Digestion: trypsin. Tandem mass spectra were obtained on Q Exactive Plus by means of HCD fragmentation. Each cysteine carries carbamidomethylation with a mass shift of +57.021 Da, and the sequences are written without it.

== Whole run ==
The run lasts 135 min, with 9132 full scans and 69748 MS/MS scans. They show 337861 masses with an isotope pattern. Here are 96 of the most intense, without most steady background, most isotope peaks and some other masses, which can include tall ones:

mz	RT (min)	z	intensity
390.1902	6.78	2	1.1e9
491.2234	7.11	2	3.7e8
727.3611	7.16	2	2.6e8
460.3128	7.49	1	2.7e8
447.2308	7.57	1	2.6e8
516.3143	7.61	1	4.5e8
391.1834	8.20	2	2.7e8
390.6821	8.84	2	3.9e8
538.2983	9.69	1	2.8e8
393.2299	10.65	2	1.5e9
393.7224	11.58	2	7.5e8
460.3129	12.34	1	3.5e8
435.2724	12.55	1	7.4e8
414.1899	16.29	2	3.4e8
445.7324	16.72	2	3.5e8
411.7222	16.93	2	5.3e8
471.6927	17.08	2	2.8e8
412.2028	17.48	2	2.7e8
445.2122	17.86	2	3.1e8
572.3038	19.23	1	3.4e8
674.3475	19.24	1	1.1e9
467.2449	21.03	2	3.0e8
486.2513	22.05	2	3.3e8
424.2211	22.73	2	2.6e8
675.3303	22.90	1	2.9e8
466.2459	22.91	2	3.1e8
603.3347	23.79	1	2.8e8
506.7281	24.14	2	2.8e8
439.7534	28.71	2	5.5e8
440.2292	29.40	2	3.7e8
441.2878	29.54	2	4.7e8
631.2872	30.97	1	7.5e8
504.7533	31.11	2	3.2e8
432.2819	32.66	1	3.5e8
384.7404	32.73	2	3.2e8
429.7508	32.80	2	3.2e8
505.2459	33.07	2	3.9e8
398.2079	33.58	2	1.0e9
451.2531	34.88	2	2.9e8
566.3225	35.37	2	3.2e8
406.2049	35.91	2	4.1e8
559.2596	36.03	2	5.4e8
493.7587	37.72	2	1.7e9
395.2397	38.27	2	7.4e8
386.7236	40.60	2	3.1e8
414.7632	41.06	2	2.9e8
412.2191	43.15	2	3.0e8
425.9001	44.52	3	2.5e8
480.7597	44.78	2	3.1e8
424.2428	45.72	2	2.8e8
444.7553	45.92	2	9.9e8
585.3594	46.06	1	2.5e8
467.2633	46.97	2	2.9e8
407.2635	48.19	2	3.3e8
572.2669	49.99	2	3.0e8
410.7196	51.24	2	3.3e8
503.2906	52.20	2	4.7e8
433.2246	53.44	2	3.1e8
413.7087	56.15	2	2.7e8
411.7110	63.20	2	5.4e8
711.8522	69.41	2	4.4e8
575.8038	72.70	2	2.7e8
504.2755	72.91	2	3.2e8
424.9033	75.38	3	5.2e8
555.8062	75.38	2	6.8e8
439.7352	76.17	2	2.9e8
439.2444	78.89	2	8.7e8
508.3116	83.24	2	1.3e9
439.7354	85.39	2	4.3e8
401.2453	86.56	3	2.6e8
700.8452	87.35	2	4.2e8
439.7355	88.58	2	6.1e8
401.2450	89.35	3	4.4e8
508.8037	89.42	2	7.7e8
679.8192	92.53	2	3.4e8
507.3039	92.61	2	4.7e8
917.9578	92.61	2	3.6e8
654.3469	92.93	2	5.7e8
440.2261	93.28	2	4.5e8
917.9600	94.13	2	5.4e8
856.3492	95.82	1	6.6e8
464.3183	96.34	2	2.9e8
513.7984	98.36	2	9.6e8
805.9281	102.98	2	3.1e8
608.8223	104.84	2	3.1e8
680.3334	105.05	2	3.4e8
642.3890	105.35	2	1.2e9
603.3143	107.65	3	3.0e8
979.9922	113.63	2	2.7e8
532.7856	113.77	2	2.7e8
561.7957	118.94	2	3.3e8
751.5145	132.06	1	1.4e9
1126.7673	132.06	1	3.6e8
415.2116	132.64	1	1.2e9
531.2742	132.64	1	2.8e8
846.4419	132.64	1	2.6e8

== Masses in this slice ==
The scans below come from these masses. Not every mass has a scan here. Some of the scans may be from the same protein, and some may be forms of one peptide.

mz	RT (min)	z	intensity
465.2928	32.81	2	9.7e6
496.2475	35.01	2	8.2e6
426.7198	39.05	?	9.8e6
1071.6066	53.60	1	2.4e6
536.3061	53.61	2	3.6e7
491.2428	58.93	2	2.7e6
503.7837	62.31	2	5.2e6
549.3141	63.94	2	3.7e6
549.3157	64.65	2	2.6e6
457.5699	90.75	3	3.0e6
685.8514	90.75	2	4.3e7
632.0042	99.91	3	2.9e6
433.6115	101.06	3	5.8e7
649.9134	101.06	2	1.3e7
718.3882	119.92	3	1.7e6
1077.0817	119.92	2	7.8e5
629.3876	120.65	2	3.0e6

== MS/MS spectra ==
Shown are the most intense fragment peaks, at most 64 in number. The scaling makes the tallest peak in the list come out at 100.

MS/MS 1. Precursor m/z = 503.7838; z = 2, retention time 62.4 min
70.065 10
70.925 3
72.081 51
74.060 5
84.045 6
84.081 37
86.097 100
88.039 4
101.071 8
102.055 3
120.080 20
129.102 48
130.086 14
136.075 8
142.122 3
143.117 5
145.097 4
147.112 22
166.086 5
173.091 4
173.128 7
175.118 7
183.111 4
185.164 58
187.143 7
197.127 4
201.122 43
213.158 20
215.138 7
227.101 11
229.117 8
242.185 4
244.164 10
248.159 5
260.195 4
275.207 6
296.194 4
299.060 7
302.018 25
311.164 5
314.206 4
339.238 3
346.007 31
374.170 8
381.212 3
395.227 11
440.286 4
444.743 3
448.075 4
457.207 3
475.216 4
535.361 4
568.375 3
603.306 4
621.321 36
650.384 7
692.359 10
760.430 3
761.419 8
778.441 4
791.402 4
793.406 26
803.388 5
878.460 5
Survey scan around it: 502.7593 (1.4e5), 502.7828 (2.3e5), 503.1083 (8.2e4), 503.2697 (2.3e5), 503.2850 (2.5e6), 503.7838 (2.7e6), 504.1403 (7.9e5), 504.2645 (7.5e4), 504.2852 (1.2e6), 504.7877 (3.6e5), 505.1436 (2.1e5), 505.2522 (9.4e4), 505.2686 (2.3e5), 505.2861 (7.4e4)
Sequences that fit:
* VLTAPEFTK isolated at M+1 - confident
Fragment ions: 70.065: P immonium; 72.081: V immonium; 74.060: T immonium; 84.045: E-H2O immonium; 84.081: K-NH3 immonium; 86.097: L/I immonium; 102.055: E immonium; 120.080: F immonium; 129.102: y(1)-H2O; 130.086: y(1)-NH3; 145.097: TA-CO internal; 147.112: y(1); 173.091: TA internal; 185.164: a(2); 187.143: LT-CO internal; 197.127: LT-H2O internal; 213.158: b(2); 215.138: LT internal; 227.101: PE internal; 248.159: y(2); 296.194: b(3)-H2O; 311.164: y(5) 2+; 314.206: b(3); 374.170: PEF internal; 395.227: y(3); 444.743: y(8)-H2O 2+; 475.216: PEFT internal; 603.306: y(5)-H2O; 621.321: y(5); 692.359: y(6); 793.406: y(7)

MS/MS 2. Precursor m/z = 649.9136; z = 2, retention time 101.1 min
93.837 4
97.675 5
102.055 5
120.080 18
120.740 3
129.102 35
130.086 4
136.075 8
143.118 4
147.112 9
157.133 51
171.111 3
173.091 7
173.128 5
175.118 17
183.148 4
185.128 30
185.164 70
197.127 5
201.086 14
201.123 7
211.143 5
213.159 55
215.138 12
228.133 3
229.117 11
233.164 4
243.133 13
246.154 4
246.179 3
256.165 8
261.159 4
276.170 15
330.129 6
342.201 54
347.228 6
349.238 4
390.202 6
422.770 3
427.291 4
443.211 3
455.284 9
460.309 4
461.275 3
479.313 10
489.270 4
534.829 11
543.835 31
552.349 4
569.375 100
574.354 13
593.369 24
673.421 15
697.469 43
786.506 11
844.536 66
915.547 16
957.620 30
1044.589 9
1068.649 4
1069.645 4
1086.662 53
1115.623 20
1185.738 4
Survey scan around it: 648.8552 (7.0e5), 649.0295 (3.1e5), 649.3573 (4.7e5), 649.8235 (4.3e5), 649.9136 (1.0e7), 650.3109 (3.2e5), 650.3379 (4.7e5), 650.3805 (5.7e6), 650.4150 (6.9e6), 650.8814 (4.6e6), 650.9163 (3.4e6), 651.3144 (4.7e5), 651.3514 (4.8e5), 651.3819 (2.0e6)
Sequences that fit:
* IVELFKPLIAR - confident
Fragment ions: 102.055: E immonium; 120.080: F immonium; 157.133: IA-CO internal; 175.118: y(1); 183.148: PL-CO internal; 185.128: IA internal; 185.164: a(2); 201.123: VE-CO internal; 211.143: PL internal; 213.159: b(2); 215.138: EL-CO internal; 229.117: VE internal; 233.164: LF-CO internal; 243.133: EL internal; 246.154: y(2); 261.159: LF internal; 276.170: FK internal; 342.201: b(3); 349.238: y(6) 2+; 390.202: ELF internal; 422.770: y(7) 2+; 427.291: a(4); 455.284: b(4); 479.313: y(8) 2+; 489.270: VELF internal; 534.829: y(9)-H2O 2+; 543.835: y(9) 2+; 552.349: y(5)-NH3; 569.375: y(5); 593.369: y(10) 2+; 697.469: y(6); 844.536: y(7); 957.620: y(8); 1068.649: y(9)-H2O; 1069.645: y(9)-NH3; 1086.662: y(9); 1185.738: y(10)

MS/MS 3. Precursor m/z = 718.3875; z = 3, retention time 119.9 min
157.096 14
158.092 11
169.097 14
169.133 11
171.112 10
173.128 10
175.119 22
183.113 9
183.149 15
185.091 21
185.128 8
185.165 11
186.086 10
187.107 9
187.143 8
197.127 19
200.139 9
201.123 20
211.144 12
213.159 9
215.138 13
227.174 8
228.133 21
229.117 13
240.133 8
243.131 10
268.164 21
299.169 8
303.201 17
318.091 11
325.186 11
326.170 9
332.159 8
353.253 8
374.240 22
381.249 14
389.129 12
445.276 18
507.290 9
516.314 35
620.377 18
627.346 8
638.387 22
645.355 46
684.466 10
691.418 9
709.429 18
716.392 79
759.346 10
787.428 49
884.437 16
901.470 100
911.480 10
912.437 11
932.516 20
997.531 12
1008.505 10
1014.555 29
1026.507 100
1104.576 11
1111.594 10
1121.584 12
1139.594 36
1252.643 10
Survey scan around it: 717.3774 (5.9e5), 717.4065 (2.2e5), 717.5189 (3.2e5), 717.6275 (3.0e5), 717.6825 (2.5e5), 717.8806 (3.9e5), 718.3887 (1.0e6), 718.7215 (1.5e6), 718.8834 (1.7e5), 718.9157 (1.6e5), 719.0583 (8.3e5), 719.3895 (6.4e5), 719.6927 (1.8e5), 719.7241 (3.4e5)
Sequences that fit:
* APVIGSIASDDIINAAEAAAGVK - confident
Fragment ions: 157.096: GV internal; 158.092: NA-CO internal; 169.097: b(2); 169.133: PV-CO internal; 171.112: IG internal; 173.128: SI-CO internal; 183.113: SI-H2O internal; 185.128: IA internal; 185.165: VI-CO internal; 186.086: NA internal; 197.127: PV internal; 200.139: IN-CO internal; 201.123: SI internal; 213.159: VI internal; 227.174: II internal; 228.133: IN internal; 229.117: DI internal; 268.164: b(3); 299.169: INA internal; 303.201: y(3); 318.091: SDD internal; 353.253: a(4); 374.240: y(4); 381.249: b(4); 389.129: ASDD internal; 445.276: y(5); 507.290: b(6)-H2O; 516.314: y(6); 620.377: b(7)-H2O; 627.346: y(7)-H2O; 638.387: b(7); 645.355: y(7); 691.418: b(8)-H2O; 709.429: b(8); 716.392: y(8); 787.428: y(9); 884.437: y(10)-NH3; 901.470: y(10); 911.480: b(10); 997.531: y(11)-NH3; 1008.505: b(11)-H2O; 1014.555: y(11); 1026.507: b(11); 1111.594: a(12); 1121.584: b(12)-H2O; 1139.594: b(12)

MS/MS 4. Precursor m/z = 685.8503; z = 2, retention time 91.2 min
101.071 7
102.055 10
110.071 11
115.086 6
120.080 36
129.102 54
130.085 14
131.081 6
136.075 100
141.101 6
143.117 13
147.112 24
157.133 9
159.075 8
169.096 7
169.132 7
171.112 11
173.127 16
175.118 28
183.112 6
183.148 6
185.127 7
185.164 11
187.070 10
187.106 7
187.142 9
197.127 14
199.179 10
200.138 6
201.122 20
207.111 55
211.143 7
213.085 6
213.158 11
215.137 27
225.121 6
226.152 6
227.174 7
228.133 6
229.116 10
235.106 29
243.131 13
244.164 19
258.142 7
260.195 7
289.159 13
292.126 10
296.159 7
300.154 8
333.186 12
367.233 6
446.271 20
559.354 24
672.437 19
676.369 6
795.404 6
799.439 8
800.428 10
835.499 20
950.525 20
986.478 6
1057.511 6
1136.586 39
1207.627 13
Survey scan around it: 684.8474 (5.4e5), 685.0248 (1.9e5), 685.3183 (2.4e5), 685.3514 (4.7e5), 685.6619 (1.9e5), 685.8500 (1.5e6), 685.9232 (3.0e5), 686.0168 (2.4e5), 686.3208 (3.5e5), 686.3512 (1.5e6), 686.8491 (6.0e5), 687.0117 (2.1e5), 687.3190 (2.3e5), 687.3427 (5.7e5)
Sequences that fit:
* YAGEDYLILSAR - confident
Fragment ions: 102.055: E immonium; 131.081: SA-CO internal; 136.075: Y immonium; 159.075: SA internal; 173.127: LS-CO internal; 175.118: y(1); 183.112: LS-H2O internal; 187.070: GE internal; 199.179: LI-CO internal; 201.122: LS internal; 207.111: a(2); 227.174: LI internal; 235.106: b(2); 292.126: b(3); 333.186: y(3); 446.271: y(4); 559.354: y(5); 672.437: y(6); 835.499: y(7); 950.525: y(8); 1136.586: y(10); 1207.627: y(11)

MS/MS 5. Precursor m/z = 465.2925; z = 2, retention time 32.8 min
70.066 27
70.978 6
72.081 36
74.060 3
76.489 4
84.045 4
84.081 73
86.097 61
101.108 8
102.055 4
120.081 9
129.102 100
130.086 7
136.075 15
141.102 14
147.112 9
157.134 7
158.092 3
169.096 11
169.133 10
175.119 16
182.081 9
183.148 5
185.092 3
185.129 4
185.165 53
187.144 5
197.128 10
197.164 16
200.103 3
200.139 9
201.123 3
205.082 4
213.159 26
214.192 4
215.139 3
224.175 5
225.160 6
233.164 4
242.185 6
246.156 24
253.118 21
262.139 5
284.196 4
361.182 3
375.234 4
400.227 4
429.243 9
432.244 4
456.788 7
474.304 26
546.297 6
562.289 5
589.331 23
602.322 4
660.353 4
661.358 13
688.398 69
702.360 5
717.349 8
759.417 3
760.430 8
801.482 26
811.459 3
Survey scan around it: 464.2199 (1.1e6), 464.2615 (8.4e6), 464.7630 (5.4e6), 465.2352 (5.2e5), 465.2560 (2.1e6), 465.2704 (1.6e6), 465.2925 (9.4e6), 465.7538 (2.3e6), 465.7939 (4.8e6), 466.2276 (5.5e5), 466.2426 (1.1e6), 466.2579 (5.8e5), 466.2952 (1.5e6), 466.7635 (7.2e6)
Sequences that fit:
* KIVDVVTR - confident
Fragment ions: 72.081: V immonium; 74.060: T immonium; 84.081: K-NH3 immonium; 86.097: L/I immonium; 101.108: a(1); 158.092: y(1)-NH3; 175.119: y(1); 214.192: a(2); 224.175: b(2)-H2O; 225.160: b(2)-NH3; 242.185: b(2); 375.234: y(3); 474.304: y(4); 589.331: y(5); 688.398: y(6); 801.482: y(7)

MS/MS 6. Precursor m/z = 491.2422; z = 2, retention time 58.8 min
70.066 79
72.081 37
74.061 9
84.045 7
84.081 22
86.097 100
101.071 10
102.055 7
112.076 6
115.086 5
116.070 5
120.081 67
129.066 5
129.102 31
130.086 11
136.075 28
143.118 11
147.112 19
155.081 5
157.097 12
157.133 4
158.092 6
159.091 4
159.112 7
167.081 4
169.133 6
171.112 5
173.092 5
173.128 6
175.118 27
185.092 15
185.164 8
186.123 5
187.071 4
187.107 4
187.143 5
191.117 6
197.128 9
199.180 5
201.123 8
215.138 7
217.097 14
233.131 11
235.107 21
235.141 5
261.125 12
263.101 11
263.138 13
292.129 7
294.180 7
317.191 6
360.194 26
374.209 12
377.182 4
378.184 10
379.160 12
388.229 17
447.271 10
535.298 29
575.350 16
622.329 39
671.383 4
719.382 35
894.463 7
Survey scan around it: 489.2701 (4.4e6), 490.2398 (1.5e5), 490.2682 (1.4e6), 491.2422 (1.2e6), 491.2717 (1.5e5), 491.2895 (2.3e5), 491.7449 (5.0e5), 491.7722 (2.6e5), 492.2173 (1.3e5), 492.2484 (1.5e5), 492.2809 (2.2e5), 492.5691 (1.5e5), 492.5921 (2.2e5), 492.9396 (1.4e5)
Sequences that fit:
* FDPSFAAAR - fairly confident
Fragment ions: 70.066: P immonium; 120.081: F immonium; 158.092: y(1)-NH3; 175.118: y(1); 235.107: a(2); 263.101: b(2); 317.191: y(3); 360.194: y(7) 2+; 377.182: SFAA internal; 388.229: y(4); 535.298: y(5); 622.329: y(6); 719.382: y(7)

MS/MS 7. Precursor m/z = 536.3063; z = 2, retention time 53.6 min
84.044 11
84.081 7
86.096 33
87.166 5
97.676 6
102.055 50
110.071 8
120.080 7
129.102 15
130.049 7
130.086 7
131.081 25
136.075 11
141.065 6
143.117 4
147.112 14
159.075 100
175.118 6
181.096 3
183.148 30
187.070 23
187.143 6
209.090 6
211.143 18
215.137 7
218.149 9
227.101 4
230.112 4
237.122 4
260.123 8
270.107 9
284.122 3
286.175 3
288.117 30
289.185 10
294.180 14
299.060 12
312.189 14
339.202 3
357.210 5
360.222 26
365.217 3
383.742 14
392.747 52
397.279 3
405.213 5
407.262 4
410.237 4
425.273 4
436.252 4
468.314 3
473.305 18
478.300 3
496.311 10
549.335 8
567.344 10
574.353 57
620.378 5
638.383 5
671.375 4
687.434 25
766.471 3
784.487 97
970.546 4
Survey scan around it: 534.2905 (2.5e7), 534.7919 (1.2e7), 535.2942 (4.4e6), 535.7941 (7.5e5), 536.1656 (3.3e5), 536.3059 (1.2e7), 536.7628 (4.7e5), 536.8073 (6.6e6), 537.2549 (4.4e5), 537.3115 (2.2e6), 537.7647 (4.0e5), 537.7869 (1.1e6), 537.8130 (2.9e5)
Sequences that fit:
* TGEPLTIAAAK - confident
Fragment ions: 84.044: E-H2O immonium; 84.081: K-NH3 immonium; 86.096: L/I immonium; 102.055: E immonium; 129.102: y(1)-H2O; 130.086: y(1)-NH3; 131.081: a(2); 141.065: b(2)-H2O; 147.112: y(1); 159.075: b(2); 183.148: PL-CO internal; 187.070: GE internal; 187.143: LT-CO internal; 209.090: EP-H2O internal; 211.143: PL internal; 215.137: LT internal; 218.149: y(2); 227.101: EP internal; 260.123: a(3); 270.107: b(3)-H2O; 284.122: GEP internal; 286.175: TIA internal; 288.117: b(3); 289.185: y(3); 294.180: PLT-H2O internal; 312.189: PLT internal; 357.210: TIAA internal; 360.222: y(4); 383.742: y(8)-H2O 2+; 392.747: y(8) 2+; 425.273: PLTI internal; 473.305: y(5); 496.311: PLTIA internal; 567.344: PLTIAA internal; 574.353: y(6); 687.434: y(7); 766.471: y(8)-H2O; 784.487: y(8); 970.546: y(10)

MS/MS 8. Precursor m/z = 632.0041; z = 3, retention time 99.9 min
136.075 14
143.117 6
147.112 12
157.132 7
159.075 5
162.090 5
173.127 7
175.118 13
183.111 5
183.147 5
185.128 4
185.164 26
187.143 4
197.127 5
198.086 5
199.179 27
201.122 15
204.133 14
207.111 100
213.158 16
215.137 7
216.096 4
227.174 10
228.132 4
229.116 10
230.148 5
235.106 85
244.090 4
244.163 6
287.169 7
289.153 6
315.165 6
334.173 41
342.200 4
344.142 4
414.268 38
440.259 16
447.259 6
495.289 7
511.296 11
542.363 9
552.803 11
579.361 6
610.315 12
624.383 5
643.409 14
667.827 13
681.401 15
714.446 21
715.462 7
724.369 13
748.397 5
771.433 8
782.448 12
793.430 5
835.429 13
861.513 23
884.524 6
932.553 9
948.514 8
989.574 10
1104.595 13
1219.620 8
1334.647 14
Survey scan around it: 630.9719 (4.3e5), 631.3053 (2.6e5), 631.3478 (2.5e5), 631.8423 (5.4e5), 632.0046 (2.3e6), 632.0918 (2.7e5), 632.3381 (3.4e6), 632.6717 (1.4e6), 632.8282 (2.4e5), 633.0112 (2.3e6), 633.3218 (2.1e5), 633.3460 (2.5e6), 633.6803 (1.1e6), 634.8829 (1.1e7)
Sequences that fit: no reliable match

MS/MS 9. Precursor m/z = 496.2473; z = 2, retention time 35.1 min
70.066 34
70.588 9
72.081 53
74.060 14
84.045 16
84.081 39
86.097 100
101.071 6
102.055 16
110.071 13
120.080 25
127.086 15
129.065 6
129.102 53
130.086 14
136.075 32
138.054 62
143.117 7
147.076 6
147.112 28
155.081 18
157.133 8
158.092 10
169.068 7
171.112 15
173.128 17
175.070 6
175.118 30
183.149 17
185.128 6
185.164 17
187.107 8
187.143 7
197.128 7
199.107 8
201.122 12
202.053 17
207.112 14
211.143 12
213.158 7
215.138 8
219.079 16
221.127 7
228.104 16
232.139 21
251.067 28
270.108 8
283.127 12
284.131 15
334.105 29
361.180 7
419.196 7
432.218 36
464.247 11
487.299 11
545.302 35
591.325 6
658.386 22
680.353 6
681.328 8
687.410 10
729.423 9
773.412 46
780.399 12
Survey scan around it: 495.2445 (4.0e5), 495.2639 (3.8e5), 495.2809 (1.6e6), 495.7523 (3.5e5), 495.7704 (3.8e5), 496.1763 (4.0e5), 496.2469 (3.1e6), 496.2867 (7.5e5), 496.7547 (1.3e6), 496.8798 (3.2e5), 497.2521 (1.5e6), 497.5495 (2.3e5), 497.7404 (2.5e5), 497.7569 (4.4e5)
Sequences that fit:
* AM[Oxidation]DLIAEGR - confident
Fragment ions: 84.045: E-H2O immonium; 86.097: L/I immonium; 102.055: E immonium; 155.081: b(2)-CH4SO; 158.092: y(1)-NH3; 175.118: y(1); 219.079: b(2); 232.139: y(2); 270.108: b(3)-CH4SO; 334.105: b(3); 361.180: y(3); 432.218: y(4); 464.247: precursor-CH4SO 2+; 545.302: y(5); 658.386: y(6); 773.412: y(7)

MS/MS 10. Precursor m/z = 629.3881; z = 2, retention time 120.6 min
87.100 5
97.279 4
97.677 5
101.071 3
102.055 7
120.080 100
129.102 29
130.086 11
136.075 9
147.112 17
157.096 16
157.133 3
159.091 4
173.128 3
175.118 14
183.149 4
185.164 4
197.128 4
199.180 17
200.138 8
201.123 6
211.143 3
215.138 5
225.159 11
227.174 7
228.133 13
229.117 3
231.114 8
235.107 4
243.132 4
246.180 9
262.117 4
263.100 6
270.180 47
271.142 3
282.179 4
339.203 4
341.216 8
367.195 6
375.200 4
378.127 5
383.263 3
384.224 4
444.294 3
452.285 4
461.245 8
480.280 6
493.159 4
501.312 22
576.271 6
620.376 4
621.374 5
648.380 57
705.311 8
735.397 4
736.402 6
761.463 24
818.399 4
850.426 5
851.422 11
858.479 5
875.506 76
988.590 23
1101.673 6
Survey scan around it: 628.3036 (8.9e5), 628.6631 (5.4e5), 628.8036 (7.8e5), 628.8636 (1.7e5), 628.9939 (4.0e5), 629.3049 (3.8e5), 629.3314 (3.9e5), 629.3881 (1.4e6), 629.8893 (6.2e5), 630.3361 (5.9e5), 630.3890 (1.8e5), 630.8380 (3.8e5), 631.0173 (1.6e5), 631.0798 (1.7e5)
Sequences that fit:
* GVLINIFGGIVR - confident
Fragment ions: 120.080: F immonium; 129.102: a(2); 157.096: b(2); 175.118: y(1); 199.180: LI-CO internal; 200.138: IN-CO internal; 227.174: LI internal; 228.133: IN internal; 262.117: FGG internal; 270.180: b(3); 341.216: LIN internal; 375.200: NIF internal; 383.263: b(4); 444.294: y(4); 480.280: b(5)-NH3; 501.312: y(5); 620.376: precursor-H2O 2+; 648.380: y(6); 761.463: y(7); 858.479: y(8)-NH3; 875.506: y(8); 988.590: y(9); 1101.673: y(10)

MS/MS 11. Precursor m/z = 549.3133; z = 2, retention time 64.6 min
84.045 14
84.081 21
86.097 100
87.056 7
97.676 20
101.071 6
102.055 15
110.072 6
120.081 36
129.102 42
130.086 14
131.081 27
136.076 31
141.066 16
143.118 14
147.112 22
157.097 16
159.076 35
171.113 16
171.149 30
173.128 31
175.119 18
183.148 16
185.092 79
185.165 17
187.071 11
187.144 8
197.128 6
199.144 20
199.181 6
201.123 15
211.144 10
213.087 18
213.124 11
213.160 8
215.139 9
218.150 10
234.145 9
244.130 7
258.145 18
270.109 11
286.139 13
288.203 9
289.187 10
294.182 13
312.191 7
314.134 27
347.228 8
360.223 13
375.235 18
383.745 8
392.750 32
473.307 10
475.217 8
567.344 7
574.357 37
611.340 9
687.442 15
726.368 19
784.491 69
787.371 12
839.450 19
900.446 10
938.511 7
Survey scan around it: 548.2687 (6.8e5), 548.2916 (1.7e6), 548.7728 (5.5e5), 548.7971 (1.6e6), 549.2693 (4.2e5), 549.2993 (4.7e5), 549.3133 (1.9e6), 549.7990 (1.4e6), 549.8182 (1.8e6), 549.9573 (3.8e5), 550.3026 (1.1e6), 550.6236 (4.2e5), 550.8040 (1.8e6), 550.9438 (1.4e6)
Relative to scan 7, the neutral mass is about 26.01 Da heavier. Recurring here: that scan's y(2), y(3), y(4), y(5), y(6), y(7), y(8) and y(8) 2+. Shifted by that mass: scan 7's b(2) to 185.092, b(3) to 314.134.
Sequences that fit:
* [Delta:H(2)C(2)]-TGEPLTIAAAK - leaning
Fragment ions: 84.045: E-H2O immonium; 84.081: K-NH3 immonium; 86.097: L/I immonium; 102.055: E immonium; 129.102: y(1)-H2O; 130.086: y(1)-NH3; 147.112: y(1); 157.097: a(2); 159.076: GE-CO internal; 183.148: PL-CO internal; 185.092: b(2); 187.071: GE internal; 187.144: LT-CO internal; 197.128: LT-H2O internal; 201.123: y(2)-NH3; 211.144: PL internal; 215.139: LT internal; 218.150: y(2); 286.139: a(3); 289.187: y(3); 294.182: PLT-H2O internal; 312.191: PLT internal; 314.134: b(3); 360.223: y(4); 383.745: y(8)-H2O 2+; 392.750: y(8) 2+; 473.307: y(5); 574.357: y(6); 687.442: y(7); 784.491: y(8)

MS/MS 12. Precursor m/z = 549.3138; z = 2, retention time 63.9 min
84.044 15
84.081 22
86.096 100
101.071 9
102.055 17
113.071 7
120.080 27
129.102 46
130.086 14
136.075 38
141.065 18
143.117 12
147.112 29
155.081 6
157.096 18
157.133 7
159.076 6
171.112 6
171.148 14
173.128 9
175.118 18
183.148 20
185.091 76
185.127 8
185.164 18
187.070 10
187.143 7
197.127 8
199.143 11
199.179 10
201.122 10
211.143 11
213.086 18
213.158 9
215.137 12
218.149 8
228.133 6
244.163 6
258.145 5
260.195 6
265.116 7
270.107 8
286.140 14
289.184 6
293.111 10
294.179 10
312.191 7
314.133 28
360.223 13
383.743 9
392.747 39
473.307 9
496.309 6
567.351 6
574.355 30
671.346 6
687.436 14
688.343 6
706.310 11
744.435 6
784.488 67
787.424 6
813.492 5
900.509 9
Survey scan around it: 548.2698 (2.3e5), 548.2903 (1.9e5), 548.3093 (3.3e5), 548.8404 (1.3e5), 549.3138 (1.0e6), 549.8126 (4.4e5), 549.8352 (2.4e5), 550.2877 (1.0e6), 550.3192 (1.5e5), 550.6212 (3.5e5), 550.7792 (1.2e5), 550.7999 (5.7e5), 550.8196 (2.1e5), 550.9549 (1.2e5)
Against scan 7, the neutral mass is about 26.02 Da heavier. The peaks in common include scan 7's y(2), y(3), y(4), y(5), y(6), y(7), y(8) and y(8) 2+. Moved by the same mass: that scan's b(2) to 185.091, b(3) to 314.133.
Sequences that fit:
* [Delta:H(2)C(2)]-TGEPLTIAAAK - leaning
Fragment ions: 84.044: E-H2O immonium; 84.081: K-NH3 immonium; 86.096: L/I immonium; 102.055: E immonium; 129.102: y(1)-H2O; 130.086: y(1)-NH3; 147.112: y(1); 157.096: a(2); 157.133: IA-CO internal; 159.076: GE-CO internal; 183.148: PL-CO internal; 185.091: b(2); 185.127: IA internal; 187.070: GE internal; 187.143: LT-CO internal; 197.127: LT-H2O internal; 201.122: y(2)-NH3; 211.143: PL internal; 215.137: LT internal; 218.149: y(2); 286.140: a(3); 289.184: y(3); 294.179: PLT-H2O internal; 312.191: PLT internal; 314.133: b(3); 360.223: y(4); 383.743: y(8)-H2O 2+; 392.747: y(8) 2+; 473.307: y(5); 496.309: PLTIA internal; 567.351: PLTIAA internal; 574.355: y(6); 687.436: y(7); 784.488: y(8)

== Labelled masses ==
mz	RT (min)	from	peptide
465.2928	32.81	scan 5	KIVDVVTR
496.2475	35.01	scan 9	AM[Oxidation]DLIAEGR
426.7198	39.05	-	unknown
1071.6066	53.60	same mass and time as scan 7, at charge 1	TGEPLTIAAAK
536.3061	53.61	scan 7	TGEPLTIAAAK
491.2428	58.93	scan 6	FDPSFAAAR
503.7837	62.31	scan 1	VLTAPEFTK isolated at M+1
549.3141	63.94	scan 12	[Delta:H(2)C(2)]-TGEPLTIAAAK (uncertain)
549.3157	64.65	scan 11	[Delta:H(2)C(2)]-TGEPLTIAAAK (uncertain)
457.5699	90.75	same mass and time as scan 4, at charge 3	YAGEDYLILSAR
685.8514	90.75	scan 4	YAGEDYLILSAR
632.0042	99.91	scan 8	unknown
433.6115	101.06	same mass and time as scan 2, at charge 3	IVELFKPLIAR
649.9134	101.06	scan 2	IVELFKPLIAR
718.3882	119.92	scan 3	APVIGSIASDDIINAAEAAAGVK
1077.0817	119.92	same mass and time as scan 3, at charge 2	APVIGSIASDDIINAAEAAAGVK
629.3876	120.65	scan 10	GVLINIFGGIVR